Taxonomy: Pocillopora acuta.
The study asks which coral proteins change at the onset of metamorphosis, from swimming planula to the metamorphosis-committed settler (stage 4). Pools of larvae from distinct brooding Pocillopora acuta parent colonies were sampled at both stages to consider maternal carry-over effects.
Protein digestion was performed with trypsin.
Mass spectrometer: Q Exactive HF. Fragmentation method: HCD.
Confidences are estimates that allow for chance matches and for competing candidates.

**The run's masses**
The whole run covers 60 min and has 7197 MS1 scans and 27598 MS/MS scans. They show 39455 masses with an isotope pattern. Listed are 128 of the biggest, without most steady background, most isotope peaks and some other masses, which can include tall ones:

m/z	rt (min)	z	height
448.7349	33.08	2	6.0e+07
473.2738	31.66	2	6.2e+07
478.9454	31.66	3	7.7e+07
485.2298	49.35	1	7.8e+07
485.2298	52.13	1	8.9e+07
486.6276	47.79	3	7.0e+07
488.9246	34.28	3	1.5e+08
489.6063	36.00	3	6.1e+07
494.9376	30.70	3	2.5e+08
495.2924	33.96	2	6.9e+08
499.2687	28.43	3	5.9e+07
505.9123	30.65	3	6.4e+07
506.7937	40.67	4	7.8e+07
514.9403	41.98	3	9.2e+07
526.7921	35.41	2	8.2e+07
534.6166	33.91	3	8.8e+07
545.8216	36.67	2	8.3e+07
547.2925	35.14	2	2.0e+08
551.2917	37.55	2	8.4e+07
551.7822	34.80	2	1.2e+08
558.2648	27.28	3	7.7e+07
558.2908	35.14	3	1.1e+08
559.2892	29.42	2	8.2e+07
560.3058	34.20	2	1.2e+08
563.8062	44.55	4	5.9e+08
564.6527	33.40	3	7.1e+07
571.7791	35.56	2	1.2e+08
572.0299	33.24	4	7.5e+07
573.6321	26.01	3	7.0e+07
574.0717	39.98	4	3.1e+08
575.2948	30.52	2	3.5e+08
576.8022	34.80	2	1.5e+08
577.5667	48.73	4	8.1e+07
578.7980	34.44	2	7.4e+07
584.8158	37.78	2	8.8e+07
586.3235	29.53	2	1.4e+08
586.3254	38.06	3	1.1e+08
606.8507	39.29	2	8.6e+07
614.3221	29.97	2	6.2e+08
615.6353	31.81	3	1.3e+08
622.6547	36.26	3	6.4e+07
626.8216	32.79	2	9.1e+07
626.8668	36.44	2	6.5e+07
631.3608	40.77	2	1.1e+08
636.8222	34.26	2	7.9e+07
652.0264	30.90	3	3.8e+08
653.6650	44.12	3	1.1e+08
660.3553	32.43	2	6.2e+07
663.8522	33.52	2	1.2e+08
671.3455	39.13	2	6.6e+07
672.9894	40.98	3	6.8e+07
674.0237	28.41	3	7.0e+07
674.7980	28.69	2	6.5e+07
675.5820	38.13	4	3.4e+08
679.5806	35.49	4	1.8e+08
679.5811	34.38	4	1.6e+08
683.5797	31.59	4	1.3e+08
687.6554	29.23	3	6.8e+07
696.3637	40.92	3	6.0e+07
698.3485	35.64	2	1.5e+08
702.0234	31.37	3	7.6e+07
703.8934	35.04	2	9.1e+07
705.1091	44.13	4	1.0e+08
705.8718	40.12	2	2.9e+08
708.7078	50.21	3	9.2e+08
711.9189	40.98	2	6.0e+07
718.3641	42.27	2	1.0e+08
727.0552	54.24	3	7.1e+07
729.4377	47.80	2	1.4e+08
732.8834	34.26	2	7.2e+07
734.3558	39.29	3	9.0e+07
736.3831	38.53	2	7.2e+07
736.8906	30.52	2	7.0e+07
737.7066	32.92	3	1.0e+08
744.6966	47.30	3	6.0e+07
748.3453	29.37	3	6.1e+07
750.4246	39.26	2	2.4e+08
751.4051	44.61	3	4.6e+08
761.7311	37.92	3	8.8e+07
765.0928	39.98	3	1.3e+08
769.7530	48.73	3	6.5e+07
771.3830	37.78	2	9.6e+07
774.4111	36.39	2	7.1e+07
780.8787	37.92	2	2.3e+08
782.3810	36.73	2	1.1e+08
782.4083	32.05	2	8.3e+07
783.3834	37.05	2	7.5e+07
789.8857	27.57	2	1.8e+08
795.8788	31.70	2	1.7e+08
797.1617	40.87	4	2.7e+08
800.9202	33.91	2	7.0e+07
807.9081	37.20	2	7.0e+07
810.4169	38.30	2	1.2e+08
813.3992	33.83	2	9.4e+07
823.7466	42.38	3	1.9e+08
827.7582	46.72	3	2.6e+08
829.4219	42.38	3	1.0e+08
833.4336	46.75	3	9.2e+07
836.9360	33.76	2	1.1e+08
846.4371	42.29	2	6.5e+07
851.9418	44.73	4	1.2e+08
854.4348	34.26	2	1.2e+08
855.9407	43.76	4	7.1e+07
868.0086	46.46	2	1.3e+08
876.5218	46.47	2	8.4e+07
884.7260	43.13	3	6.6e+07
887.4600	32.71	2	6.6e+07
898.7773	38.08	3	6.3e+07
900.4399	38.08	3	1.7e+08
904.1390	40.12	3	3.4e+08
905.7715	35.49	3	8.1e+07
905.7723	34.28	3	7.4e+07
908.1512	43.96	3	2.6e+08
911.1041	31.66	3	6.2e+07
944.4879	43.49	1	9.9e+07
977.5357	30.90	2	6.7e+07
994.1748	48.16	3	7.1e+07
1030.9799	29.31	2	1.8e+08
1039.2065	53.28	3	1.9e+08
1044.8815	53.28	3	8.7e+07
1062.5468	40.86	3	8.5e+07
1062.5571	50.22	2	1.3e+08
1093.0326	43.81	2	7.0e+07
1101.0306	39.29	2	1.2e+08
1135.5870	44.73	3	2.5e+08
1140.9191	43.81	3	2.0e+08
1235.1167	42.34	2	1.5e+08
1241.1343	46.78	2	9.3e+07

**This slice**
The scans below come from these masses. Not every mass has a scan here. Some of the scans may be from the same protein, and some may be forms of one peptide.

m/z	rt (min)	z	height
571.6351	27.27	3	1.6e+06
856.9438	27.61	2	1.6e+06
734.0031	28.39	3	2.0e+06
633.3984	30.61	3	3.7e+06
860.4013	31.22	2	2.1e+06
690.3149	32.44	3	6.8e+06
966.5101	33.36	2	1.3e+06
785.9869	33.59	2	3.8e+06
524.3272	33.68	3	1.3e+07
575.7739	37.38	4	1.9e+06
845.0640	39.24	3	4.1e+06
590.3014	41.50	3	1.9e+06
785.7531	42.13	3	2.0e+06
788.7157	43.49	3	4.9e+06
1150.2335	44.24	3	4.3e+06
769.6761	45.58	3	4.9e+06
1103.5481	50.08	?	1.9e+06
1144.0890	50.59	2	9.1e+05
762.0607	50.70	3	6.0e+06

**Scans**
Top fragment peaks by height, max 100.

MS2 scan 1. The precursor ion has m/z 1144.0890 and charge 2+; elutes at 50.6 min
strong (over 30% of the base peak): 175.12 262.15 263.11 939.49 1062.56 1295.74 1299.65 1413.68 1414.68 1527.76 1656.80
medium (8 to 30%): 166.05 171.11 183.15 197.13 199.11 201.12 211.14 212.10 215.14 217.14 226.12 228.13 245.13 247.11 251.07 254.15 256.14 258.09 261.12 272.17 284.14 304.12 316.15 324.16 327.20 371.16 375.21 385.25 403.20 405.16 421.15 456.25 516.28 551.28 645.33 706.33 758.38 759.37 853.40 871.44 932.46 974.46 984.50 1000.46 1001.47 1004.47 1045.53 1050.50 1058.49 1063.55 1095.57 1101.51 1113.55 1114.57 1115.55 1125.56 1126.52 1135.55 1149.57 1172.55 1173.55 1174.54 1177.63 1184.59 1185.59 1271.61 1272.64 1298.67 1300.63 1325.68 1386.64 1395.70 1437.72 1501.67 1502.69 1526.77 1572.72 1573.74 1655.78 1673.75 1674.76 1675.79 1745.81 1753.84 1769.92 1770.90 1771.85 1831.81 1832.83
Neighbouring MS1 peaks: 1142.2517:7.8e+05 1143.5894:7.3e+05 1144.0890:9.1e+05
Marked peaks: 175.12 (y1), 197.13 (b2-H2O), 215.14 (b2), 245.13 (y2-NH3), 254.15 (b3-H2O), 262.15 (y2), 375.21 (a4), 403.20 (b4), 516.28 (b5), 871.44 (y7), 1095.57 (y9-H2O), 1184.59 (y10), 1185.59 (y10 13C), 1299.65 (y11), 1414.68 (y12), 1527.76 (y13), 1656.80 (y14)
Plausible peptides:
#1 ITGMLLEIDN(deam)AELLHMLDSR as its M+2 isotope, medium
#2 ITGMLLEIDNAELLHMLDSR as its M+3 isotope, very low

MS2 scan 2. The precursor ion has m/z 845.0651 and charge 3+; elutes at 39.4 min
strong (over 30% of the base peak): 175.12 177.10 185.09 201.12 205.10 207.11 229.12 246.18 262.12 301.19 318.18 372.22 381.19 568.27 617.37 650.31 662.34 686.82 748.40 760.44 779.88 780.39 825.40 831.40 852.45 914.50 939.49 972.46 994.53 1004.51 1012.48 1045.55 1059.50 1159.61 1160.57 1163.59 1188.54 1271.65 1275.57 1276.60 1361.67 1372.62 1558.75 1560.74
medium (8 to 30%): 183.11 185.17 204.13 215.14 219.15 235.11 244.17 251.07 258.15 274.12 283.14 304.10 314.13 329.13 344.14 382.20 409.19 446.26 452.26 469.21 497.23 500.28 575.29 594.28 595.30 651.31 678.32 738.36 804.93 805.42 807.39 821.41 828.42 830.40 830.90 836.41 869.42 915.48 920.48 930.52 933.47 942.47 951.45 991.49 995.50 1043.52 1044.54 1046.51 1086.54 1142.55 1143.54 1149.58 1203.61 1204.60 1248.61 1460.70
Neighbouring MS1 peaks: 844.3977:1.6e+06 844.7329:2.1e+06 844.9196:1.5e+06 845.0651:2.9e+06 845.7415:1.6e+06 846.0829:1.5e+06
Marked peaks: 177.10 (a2), 204.13 (y2), 205.10 (b2), 262.12 (b3), 381.19 (a4), 409.19 (b4), 779.88 (y14^2), 780.39 (y14^2 13C), 821.41 (y15-H2O^2), 830.40 (y15^2), 830.90 (y15^2 13C), 831.40 (y15^2 13C2), 933.47 (y8), 1004.51 (y9), 1203.61 (y11), 1558.75 (y14)
Plausible peptides:
#1 GFGFVSFETPEEAQAC(cam)VDKLNGK as its M+3 isotope, fairly high

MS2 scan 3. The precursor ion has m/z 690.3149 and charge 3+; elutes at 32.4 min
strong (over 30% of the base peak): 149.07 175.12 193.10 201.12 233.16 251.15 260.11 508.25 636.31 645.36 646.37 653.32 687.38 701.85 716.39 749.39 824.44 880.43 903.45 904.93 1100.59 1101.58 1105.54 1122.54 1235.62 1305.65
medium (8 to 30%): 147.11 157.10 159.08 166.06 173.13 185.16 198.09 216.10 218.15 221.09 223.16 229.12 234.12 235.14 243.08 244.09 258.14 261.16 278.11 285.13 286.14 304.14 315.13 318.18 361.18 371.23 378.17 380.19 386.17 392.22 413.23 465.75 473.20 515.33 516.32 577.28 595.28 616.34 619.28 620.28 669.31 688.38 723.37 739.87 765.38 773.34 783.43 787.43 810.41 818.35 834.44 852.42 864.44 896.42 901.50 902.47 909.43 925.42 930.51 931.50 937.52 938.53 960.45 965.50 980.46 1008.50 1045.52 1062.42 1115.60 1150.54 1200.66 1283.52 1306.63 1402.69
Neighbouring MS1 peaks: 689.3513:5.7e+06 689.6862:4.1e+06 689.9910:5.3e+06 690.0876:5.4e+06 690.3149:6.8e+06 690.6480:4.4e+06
Marked peaks: 147.11 (y1), 193.10 (a2), 201.12 (y2-NH3), 218.15 (y2), 221.09 (b2), 260.11 (b3-H2O), 278.11 (b3), 516.32 (y5), 645.36 (y6), 716.39 (y7), 773.34 (y14^2), 787.43 (y8), 896.42 (y16^2), 902.47 (y9)
Plausible peptides:
#1 GYGFVHFDDEDAAENAIAK, high
Probable co-eluting peptide: MQTNDDKINQMIQFADR (3+), giving 175.12 (y1), 361.18 (y3), 508.25 (y4), 636.31 (y5), 749.39 (y6), 880.43 (y7), 1008.50 (y8), 1122.54 (y9), 1235.62 (y10)

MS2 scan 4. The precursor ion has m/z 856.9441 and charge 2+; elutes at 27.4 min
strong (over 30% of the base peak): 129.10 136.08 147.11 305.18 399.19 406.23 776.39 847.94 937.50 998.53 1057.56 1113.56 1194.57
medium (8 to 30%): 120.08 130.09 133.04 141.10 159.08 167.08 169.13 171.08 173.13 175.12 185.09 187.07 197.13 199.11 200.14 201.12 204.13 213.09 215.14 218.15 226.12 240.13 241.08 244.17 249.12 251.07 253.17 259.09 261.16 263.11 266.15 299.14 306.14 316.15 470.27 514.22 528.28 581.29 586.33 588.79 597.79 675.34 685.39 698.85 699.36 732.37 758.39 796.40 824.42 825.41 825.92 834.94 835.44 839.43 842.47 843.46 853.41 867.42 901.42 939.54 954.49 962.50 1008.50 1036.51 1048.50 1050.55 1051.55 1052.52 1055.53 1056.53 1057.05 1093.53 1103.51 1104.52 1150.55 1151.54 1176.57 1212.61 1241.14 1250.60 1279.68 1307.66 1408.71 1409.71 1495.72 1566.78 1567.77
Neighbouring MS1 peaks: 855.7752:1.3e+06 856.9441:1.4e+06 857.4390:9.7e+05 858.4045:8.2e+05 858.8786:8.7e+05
Marked peaks: 120.08 (immonium F), 129.10 (y1-H2O), 130.09 (y1-NH3), 136.08 (immonium Y), 147.11 (y1), 200.14 (y2-H2O), 201.12 (y2-NH3), 218.15 (y2), 253.17 (b2-NH3), 305.18 (y3), 406.23 (y4), 528.28 (b4), 588.79 (b10-H2O^2), 597.79 (b10^2), 675.34 (b5), 758.39 (b6-H2O), 776.39 (b6), 847.94 (p-H2O^2), 937.50 (y9), 1036.51 (b8), 1093.53 (b9), 1176.57 (b10-H2O), 1194.57 (b10), 1307.66 (b11), 1408.71 (b12), 1409.71 (b12 13C), 1495.72 (b13), 1566.78 (b14)
Plausible peptides:
#1 LREEFTPYGTITSAK, high

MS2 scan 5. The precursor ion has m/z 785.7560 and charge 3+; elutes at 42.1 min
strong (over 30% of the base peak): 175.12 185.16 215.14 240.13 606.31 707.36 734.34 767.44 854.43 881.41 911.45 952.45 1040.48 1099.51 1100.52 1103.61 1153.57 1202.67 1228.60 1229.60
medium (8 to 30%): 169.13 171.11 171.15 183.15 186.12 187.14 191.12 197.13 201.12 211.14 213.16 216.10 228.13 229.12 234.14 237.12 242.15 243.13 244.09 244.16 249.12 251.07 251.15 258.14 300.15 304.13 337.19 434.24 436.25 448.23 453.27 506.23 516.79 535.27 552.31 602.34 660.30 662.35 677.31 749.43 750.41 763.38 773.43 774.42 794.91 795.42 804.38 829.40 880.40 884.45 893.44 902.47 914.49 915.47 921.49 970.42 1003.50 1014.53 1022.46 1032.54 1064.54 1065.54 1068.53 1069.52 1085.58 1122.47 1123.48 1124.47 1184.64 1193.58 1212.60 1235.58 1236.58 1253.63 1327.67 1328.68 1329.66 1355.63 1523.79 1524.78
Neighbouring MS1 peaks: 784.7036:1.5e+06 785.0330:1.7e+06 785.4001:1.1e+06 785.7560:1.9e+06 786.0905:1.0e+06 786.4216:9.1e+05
Marked peaks: 234.14 (y2), 240.13 (int(PAA)), 242.15 (int(AAV)), 300.15 (int(LEG)), 337.19 (int(PPAA)), 453.27 (int(PLIE)), 516.79 (b10^2), 535.27 (y5), 552.31 (b11^2), 606.31 (y6), 662.35 (y13^2), 707.36 (y7), 750.41 (b7-NH3), 794.91 (y16^2), 854.43 (y8), 893.44 (y9-H2O), 902.47 (b18-NH3^2), 911.45 (y9), 1003.50 (b20-NH3^2), 1040.48 (y10), 1103.61 (b11), 1153.57 (y11), 1202.67 (b12)
Plausible peptides:
#1 EGKPLIEPPAAVLEGFTASDVSK, fairly high

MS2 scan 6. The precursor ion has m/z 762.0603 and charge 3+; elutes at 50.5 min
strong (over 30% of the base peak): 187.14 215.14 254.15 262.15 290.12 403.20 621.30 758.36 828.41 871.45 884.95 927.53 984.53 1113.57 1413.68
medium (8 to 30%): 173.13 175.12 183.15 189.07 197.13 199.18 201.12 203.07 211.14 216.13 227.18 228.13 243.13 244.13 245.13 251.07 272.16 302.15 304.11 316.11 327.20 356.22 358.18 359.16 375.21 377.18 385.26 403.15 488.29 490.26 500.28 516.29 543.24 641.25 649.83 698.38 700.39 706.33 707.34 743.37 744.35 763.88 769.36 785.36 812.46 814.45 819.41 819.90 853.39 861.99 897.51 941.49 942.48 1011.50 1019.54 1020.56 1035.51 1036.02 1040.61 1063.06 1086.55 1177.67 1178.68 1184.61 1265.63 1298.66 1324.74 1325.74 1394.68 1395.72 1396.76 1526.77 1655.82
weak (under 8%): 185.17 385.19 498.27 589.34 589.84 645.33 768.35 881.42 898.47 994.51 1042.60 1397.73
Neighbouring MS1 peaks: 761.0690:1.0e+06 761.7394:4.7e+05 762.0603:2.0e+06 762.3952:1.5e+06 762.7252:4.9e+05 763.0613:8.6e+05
Marked peaks: 175.12 (y1), 187.14 (a2), 189.07 (int(GM)), 197.13 (b2-H2O), 199.18 (int(LL-CO)), 203.07 (int(DS)), 215.14 (b2), 227.18 (int(LL)), 243.13 (int(LE)), 245.13 (int(ML)), 254.15 (b3-H2O), 262.15 (y2), 272.16 (b3), 290.12 (int(TGM)), 302.15 (y5-H2O^2), 356.22 (int(LLE)), 375.21 (a4), 377.18 (y3), 385.19 (b4-H2O), 403.20 (b4), 488.29 (a5), 490.26 (y4), 498.27 (b5-H2O), 516.29 (b5), 621.30 (y5), 649.83 (y11^2), 707.34 (y12^2), 758.36 (y6), 763.88 (y13^2), 819.41 (y14-H2O^2), 819.90 (y14-NH3^2), 828.41 (y14^2), 871.45 (y7), 884.95 (y15^2), 941.49 (y16^2), 984.53 (y8), 1113.57 (y9), 1184.61 (y10), 1298.66 (y11), 1395.72 (b13-H2O), 1413.68 (y12), 1526.77 (y13), 1655.82 (y14)
Plausible peptides:
#1 ITGMLLEIDNAELLHMLDSR, high

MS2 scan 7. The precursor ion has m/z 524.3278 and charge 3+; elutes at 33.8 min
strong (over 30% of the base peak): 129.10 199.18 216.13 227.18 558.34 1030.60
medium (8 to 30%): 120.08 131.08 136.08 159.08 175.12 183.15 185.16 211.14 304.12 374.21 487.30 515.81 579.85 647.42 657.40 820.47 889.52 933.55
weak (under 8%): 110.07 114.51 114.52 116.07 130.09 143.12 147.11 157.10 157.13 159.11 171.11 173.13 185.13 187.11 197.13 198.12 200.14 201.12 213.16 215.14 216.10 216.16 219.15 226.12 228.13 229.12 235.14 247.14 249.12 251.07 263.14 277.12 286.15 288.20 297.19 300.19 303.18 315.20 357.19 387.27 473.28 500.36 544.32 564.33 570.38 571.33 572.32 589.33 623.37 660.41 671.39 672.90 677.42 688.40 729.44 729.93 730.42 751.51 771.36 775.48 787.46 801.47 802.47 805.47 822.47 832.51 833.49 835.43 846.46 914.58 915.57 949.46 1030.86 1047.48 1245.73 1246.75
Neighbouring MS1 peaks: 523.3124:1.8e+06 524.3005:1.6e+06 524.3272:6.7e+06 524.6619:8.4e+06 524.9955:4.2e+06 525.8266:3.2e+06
Marked peaks: 136.08 (immonium Y), 143.12 (int(VA-CO)), 157.13 (int(AL-CO)), 159.11 (int(VS-CO)), 171.11 (int(VA)), 175.12 (y1), 183.15 (int(PL-CO)), 185.13 (int(AL)), 185.16 (int(LV-CO)), 187.11 (int(VS)), 198.12 (int(SK-H2O)), 199.18 (a2), 211.14 (int(PL)), 213.16 (int(LV)), 216.13 (int(SK)), 227.18 (b2), 235.14 (int(YV-CO)), 263.14 (int(YV)), 286.15 (y2-NH3), 297.19 (int(VSK-H2O)), 300.19 (int(LVS)), 303.18 (y2), 315.20 (int(VSK)), 357.19 (y3-NH3), 374.21 (y3), 473.28 (int(PLYV)), 487.30 (y4), 515.81 (y9^2), 544.32 (int(PLYVA)), 558.34 (y5), 579.85 (y10^2), 623.37 (y11^2), 657.40 (y6), 672.90 (y12^2), 729.44 (y13^2), 751.51 (b7), 820.47 (y7), 914.58 (b8), 933.55 (y8), 1030.60 (y9), 1245.73 (y11)
Plausible peptides:
#1 ILVSKPLYVALAQR, high

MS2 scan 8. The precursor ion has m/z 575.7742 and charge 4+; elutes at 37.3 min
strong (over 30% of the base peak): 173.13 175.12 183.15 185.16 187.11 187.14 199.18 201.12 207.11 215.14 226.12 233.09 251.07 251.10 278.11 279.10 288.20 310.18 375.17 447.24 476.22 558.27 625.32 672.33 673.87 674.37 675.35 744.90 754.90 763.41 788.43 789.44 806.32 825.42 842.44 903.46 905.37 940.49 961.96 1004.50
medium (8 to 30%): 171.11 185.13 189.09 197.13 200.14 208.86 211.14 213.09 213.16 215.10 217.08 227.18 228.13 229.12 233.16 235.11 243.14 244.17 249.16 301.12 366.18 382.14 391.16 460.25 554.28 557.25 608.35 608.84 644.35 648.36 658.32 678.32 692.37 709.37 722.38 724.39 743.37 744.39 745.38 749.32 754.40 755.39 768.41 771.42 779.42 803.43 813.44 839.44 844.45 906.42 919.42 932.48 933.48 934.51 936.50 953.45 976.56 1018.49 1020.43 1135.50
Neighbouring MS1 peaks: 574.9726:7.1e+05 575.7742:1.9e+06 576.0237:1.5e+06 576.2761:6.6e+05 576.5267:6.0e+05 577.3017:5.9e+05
Marked peaks: 251.10 (a2), 279.10 (b2), 310.18 (y2), 447.24 (y3), 558.27 (y4-H2O), 658.32 (y5-NH3), 675.35 (y5), 788.43 (y6), 903.46 (y7), 953.45 (b9), 961.96 (y17^2), 1004.50 (y8)
Plausible peptides:
#1 YDVGGGEKFDDLTDLVEHYK, fairly high

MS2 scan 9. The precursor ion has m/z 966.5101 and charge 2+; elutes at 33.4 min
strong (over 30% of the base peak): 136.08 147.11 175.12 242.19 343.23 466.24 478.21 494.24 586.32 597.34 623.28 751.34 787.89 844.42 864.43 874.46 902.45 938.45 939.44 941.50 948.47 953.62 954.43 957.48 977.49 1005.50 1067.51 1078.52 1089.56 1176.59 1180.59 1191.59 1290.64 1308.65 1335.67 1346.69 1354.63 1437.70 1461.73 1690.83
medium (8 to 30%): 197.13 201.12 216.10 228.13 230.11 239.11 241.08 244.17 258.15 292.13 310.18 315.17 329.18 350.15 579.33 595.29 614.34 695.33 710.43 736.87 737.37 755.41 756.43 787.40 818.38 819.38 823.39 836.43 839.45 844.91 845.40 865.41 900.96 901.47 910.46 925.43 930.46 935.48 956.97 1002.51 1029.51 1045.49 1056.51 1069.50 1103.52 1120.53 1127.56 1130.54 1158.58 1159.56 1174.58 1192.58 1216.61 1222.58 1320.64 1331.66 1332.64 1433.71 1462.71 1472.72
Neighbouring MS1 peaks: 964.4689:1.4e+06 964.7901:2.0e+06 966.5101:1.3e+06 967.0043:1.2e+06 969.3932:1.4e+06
Marked peaks: 136.08 (immonium Y), 216.10 (int(TGG)), 228.13 (int(GGL)), 242.19 (b2), 258.15 (int(GIS)), 329.18 (int(TGGL)), 343.23 (b3), 579.33 (y6-H2O), 586.32 (b5), 597.34 (y6), 710.43 (y7), 736.87 (b13^2), 737.37 (b13^2 13C), 756.43 (b7), 787.40 (b14^2), 839.45 (y8), 844.42 (b16^2), 900.96 (b17^2), 901.47 (y17-NH3^2), 1002.51 (y9), 1089.56 (y10), 1158.58 (y11-H2O), 1176.59 (y11), 1222.58 (b11), 1335.67 (b12), 1346.69 (y13), 1461.73 (y14), 1472.72 (b13), 1690.83 (y16)
Plausible peptides:
#1 LKTQDGISSYEIHTGGLL, high

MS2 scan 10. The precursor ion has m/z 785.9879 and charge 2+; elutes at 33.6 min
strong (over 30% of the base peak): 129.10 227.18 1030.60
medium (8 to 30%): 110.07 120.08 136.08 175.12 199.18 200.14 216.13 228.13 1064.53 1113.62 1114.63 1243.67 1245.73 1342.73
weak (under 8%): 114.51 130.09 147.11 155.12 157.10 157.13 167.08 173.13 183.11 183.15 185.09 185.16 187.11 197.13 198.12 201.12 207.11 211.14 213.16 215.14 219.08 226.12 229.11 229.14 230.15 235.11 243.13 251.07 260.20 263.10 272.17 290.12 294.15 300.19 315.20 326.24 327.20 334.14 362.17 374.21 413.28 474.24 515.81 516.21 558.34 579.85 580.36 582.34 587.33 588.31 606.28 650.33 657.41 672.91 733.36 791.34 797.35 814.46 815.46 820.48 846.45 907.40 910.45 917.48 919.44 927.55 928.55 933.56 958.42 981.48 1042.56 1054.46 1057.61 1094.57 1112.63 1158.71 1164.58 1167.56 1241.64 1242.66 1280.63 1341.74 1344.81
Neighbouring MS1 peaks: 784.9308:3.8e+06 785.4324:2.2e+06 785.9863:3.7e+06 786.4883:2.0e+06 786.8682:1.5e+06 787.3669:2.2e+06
Same neutral mass as scan 7, in a different charge state and at about the same time. Recurring here: scan 7's y6, y7, y8, y9, y9^2, y10^2, y11 and y12^2.
Marked peaks: 136.08 (immonium Y), 175.12 (y1), 199.18 (a2), 227.18 (b2), 300.19 (int(LVS)), 315.20 (int(VSK)), 326.24 (b3), 374.21 (y3), 413.28 (b4), 515.81 (y9^2), 558.34 (y5), 579.85 (y10^2), 657.41 (y6), 672.91 (y12^2), 820.48 (y7), 933.56 (y8), 1030.60 (y9), 1158.71 (y10), 1245.73 (y11), 1344.81 (y12)
Plausible peptides:
#1 ILVSKPLYVALAQR, high
Probable co-eluting peptide: GSFGELALM(ox)YNTPR (2+), giving 272.17 (y2), 650.33 (y5), 910.45 (y7), 981.48 (y8), 1094.57 (y9), 1280.63 (y11)

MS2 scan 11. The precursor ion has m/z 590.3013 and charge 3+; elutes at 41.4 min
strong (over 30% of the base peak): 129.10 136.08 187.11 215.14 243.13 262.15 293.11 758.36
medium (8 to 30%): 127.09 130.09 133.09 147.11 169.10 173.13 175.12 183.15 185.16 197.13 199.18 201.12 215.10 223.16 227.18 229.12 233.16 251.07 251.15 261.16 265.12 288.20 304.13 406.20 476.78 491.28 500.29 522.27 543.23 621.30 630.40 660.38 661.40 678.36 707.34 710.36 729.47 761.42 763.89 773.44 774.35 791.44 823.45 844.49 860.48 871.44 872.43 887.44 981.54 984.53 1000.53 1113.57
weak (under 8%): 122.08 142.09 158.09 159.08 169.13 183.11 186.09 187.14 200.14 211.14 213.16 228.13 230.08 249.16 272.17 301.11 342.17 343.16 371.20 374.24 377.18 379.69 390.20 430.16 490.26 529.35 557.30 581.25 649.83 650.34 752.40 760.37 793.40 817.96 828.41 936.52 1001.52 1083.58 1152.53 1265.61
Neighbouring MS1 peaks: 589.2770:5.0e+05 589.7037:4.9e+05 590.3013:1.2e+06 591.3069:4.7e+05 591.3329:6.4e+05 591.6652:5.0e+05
Compared with scan 6, the neutral mass is about 515.28 Da lighter. Shared peaks include that scan's y6, y7, y8, y9, y11^2, y12^2, y13^2 and y14^2.
Marked peaks: 158.09 (y1-NH3), 175.12 (y1), 215.14 (a2), 243.13 (b2), 262.15 (y2), 301.11 (int(DNA)), 343.16 (int(IDN)), 377.18 (y3), 379.69 (y6^2), 430.16 (int(DNAE)), 490.26 (y4), 557.30 (y9^2), 621.30 (y5), 649.83 (y11^2), 707.34 (y12^2), 758.36 (y6), 763.89 (y13^2), 828.41 (y14^2), 871.44 (y7), 984.53 (y8), 1113.57 (y9)
Plausible peptides:
#1 LEIDNAELLHMLDSR, high

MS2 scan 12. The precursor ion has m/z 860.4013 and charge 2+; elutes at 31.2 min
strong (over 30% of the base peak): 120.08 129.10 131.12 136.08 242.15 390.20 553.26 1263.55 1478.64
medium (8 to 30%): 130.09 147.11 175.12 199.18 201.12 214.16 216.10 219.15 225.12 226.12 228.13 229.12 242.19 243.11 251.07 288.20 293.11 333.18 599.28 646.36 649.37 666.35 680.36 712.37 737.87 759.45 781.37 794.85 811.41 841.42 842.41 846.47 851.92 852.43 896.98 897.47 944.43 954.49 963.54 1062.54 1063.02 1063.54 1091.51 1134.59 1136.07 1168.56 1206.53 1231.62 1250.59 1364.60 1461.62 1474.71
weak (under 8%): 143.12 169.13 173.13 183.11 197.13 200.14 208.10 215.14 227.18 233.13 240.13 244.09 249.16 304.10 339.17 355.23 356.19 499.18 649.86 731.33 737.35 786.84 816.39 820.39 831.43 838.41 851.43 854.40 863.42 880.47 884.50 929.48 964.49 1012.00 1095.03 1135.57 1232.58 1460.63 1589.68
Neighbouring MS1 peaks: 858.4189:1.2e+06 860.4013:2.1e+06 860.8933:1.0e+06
Marked peaks: 120.08 (immonium F), 129.10 (y1-H2O), 130.09 (y1-NH3), 136.08 (immonium Y), 147.11 (y1), 214.16 (a2), 225.12 (b2-NH3), 242.15 (b2), 244.09 (int(GGE)), 333.18 (y3), 339.17 (b3-NH3), 356.19 (b3), 390.20 (y4), 553.26 (y5), 666.35 (y6), 781.37 (y7), 794.85 (y14-H2O^2), 944.43 (y8), 1091.51 (y9), 1206.53 (y10), 1263.55 (y11), 1364.60 (y12), 1460.63 (y13-H2O), 1461.62 (y13-NH3), 1478.64 (y13), 1589.68 (y14-NH3)
Plausible peptides:
#1 IQNTGDFYDLYGGEK, fairly high

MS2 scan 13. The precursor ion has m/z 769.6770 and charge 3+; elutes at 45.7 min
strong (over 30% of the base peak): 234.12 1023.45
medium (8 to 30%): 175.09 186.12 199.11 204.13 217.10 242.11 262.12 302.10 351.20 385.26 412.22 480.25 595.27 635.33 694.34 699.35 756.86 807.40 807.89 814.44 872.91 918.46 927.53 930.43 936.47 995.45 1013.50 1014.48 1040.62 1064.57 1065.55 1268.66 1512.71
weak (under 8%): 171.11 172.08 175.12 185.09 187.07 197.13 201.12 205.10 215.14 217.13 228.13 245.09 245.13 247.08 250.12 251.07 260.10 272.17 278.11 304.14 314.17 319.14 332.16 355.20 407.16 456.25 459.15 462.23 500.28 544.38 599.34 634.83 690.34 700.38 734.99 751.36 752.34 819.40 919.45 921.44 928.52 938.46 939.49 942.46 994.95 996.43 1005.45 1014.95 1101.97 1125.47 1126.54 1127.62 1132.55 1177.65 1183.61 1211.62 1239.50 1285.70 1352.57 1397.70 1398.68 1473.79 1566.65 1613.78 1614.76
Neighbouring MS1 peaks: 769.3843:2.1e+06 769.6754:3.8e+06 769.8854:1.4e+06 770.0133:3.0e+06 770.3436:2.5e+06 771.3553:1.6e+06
Marked peaks: 186.12 (y2-H2O), 187.07 (int(GE)), 204.13 (y2), 205.10 (int(FG)), 234.12 (a2), 245.09 (b2-NH3), 247.08 (int(DM)), 262.12 (b2), 302.10 (int(GED)), 319.14 (b3), 351.20 (y3), 462.23 (y4-H2O), 480.25 (y4), 595.27 (y5), 634.83 (y11^2), 690.34 (y12-H2O^2), 694.34 (y6), 699.35 (y12^2), 756.86 (y13^2), 872.91 (y15^2), 918.46 (y8-H2O), 919.45 (y8-NH3), 930.43 (y16^2), 936.47 (y8), 994.95 (y17^2), 995.45 (y17^2 13C), 1023.45 (y18^2), 1064.57 (y9), 1211.62 (y10), 1268.66 (y11), 1397.70 (y12), 1512.71 (y13), 1613.78 (y14)
Plausible peptides:
#1 NFGEDMTDEGFKELVDEFGK, high

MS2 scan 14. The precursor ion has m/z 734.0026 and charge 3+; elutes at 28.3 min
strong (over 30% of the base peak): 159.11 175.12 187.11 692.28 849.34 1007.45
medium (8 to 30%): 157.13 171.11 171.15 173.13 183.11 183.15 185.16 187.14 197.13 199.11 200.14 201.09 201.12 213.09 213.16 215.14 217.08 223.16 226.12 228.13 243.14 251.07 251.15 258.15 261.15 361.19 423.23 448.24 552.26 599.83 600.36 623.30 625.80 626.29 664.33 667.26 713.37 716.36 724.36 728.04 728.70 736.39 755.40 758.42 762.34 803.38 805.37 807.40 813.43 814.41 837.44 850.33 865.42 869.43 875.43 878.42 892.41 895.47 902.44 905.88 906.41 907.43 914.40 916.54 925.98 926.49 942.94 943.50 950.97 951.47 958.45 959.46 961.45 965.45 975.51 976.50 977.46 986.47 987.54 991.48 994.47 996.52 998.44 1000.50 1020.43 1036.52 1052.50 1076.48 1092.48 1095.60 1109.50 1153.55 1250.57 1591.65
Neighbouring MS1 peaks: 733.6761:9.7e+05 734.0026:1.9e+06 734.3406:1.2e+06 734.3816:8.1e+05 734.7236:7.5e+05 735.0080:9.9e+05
Marked peaks: 159.11 (a2), 187.11 (b2), 258.15 (y2-H2O), 423.23 (y3), 552.26 (y4), 623.30 (y5), 736.39 (y6), 805.37 (y13-NH3^2), 865.42 (y7), 878.42 (y14^2), 942.94 (y15^2), 977.46 (y8-NH3), 994.47 (y8), 998.44 (y16-H2O^2), 1007.45 (y16^2), 1092.48 (y9-NH3), 1109.50 (y9)
Plausible peptides:
#1 SVEEERPYTDEELAEFEK, high

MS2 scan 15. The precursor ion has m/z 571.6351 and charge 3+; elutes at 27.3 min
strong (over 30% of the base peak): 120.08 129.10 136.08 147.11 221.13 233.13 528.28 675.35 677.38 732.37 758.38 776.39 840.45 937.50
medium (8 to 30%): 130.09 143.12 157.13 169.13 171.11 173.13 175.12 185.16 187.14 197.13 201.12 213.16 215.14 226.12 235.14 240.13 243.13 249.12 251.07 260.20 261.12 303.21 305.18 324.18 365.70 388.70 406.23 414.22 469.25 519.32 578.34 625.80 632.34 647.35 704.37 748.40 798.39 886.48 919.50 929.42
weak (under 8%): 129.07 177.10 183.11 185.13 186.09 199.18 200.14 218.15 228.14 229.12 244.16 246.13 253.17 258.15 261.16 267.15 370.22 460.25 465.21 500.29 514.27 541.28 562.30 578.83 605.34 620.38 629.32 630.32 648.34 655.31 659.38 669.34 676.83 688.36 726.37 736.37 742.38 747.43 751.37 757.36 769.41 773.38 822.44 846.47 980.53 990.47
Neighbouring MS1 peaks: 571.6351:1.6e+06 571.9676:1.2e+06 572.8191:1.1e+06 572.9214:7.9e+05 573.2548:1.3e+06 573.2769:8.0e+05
The same neutral mass as scan 4, at another charge and at about the same time. The peaks in common include scan 4's b4, b5, b6, y1, y2, y3, y4 and y9.
Marked peaks: 120.08 (immonium F), 129.10 (y1-H2O), 130.09 (y1-NH3), 136.08 (immonium Y), 147.11 (y1), 187.14 (int(TI-CO)), 197.13 (int(TI-H2O)), 200.14 (y2-H2O), 201.12 (y2-NH3), 215.14 (int(TI)), 218.15 (y2), 221.13 (int(FT-CO)), 233.13 (int(PY-CO)), 249.12 (int(FT)), 253.17 (b2-NH3), 261.12 (int(PY)), 305.18 (y3), 388.70 (b6^2), 406.23 (y4), 460.25 (y9-H2O^2), 469.25 (y9^2), 500.29 (a4), 519.32 (y5), 528.28 (b4), 647.35 (a5), 675.35 (b5), 677.38 (y7), 748.40 (a6), 758.38 (b6-H2O), 776.39 (b6), 822.44 (y8-H2O), 840.45 (y8), 919.50 (y9-H2O), 937.50 (y9)
Plausible peptides:
#1 LREEFTPYGTITSAK, high

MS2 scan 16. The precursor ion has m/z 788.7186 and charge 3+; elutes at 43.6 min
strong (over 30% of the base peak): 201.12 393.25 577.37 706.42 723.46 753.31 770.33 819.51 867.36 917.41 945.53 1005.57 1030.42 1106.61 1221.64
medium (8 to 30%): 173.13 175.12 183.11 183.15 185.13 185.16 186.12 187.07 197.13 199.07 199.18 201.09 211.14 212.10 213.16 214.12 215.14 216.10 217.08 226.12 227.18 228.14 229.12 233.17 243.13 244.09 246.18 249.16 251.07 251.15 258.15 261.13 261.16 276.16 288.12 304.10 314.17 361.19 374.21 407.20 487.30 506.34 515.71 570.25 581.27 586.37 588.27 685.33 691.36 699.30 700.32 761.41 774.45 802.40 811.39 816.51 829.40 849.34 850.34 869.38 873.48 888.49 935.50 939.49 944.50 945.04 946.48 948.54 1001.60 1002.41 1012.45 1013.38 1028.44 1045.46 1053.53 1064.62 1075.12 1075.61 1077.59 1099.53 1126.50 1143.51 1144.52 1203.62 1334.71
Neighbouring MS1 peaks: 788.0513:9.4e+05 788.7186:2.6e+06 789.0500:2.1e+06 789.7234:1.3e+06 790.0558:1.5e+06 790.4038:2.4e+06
Marked peaks: 197.13 (y3^2), 246.18 (y2), 251.15 (b2), 288.12 (int(TGE)), 314.17 (int(LEA)), 393.25 (y3), 506.34 (y4), 515.71 (b9^2), 577.37 (y5), 581.27 (b5), 706.42 (y6), 753.31 (b7), 819.51 (y7), 849.34 (b8-H2O), 850.34 (b8-NH3), 867.36 (b8), 948.54 (y8), 1005.57 (y9), 1013.38 (b9-NH3), 1030.42 (b9), 1106.61 (y10), 1143.51 (b10), 1203.62 (y11-H2O), 1221.64 (y11), 1334.71 (y12)
Plausible peptides:
#1 LHDTNGDNYLDTGELEALFVK, high

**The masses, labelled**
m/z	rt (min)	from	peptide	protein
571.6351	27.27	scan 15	LREEFTPYGTITSAK	Polyadenylate-binding protein (A0A3M6U9U0)
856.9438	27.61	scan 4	LREEFTPYGTITSAK	Polyadenylate-binding protein (A0A3M6U9U0)
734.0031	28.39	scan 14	SVEEERPYTDEELAEFEK	EF-hand domain-containing protein (A0A3M6U831)
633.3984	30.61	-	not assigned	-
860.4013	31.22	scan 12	IQNTGDFYDLYGGEK	Tyrosine-protein phosphatase non-receptor type (A0A3M6TWJ3)
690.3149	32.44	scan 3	GYGFVHFDDEDAAENAIAK	Polyadenylate-binding protein (A0A3M6U9U0)
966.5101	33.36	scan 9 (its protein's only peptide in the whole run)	LKTQDGISSYEIHTGGLL	Dihydropteridine reductase (A0A3M6TIN6) (rests on one peptide)
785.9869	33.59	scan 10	ILVSKPLYVALAQR	Polyadenylate-binding protein (A0A3M6U9U0)
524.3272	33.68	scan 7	ILVSKPLYVALAQR	Polyadenylate-binding protein (A0A3M6U9U0)
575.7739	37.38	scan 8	YDVGGGEKFDDLTDLVEHYK	Tyrosine-protein phosphatase non-receptor type (A0A3M6TWJ3)
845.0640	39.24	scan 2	GFGFVSFETPEEAQAC(cam)VDKLNGK as its M+3 isotope	Polyadenylate-binding protein (A0A3M6U9U0)
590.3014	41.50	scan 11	LEIDNAELLHMLDSR	Polyadenylate-binding protein (A0A3M6U9U0)
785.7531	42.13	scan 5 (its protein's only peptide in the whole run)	EGKPLIEPPAAVLEGFTASDVSK	heme oxygenase (biliverdin-producing) (A0A3M6U0X5) (rests on one peptide)
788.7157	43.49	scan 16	LHDTNGDNYLDTGELEALFVK	EF-hand domain-containing protein (A0A3M6U831)
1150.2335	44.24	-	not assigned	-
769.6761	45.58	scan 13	NFGEDMTDEGFKELVDEFGK	Polyadenylate-binding protein (A0A3M6U9U0)
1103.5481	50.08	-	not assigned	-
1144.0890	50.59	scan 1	ITGMLLEIDN(deam)AELLHMLDSR as its M+2 isotope (uncertain)	Polyadenylate-binding protein (A0A3M6U9U0)
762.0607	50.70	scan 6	ITGMLLEIDNAELLHMLDSR	Polyadenylate-binding protein (A0A3M6U9U0)

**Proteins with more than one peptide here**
- Scans 1, 2, 3, 4, 6, 7, 10, 11, 13 and 15: 7 peptides of Polyadenylate-binding protein (pdam_00018319, A0A3M6U9U0, Pocillopora damicornis). These scans cover residues 143-161, 201-220, 236-258, 314-328, 362-375 and 590-609 of its 637 residues.
- Scans 8 and 12: 2 peptides of Tyrosine-protein phosphatase non-receptor type (pdam_00004172, A0A3M6TWJ3, Pocillopora damicornis). These scans cover residues 56-70 and 170-189 of its 590 residues.
- Scans 14 and 16: 2 peptides of EF-hand domain-containing protein (pdam_00008587, A0A3M6U831, Pocillopora damicornis). These scans cover residues 239-259 and 322-339 of its 405 residues.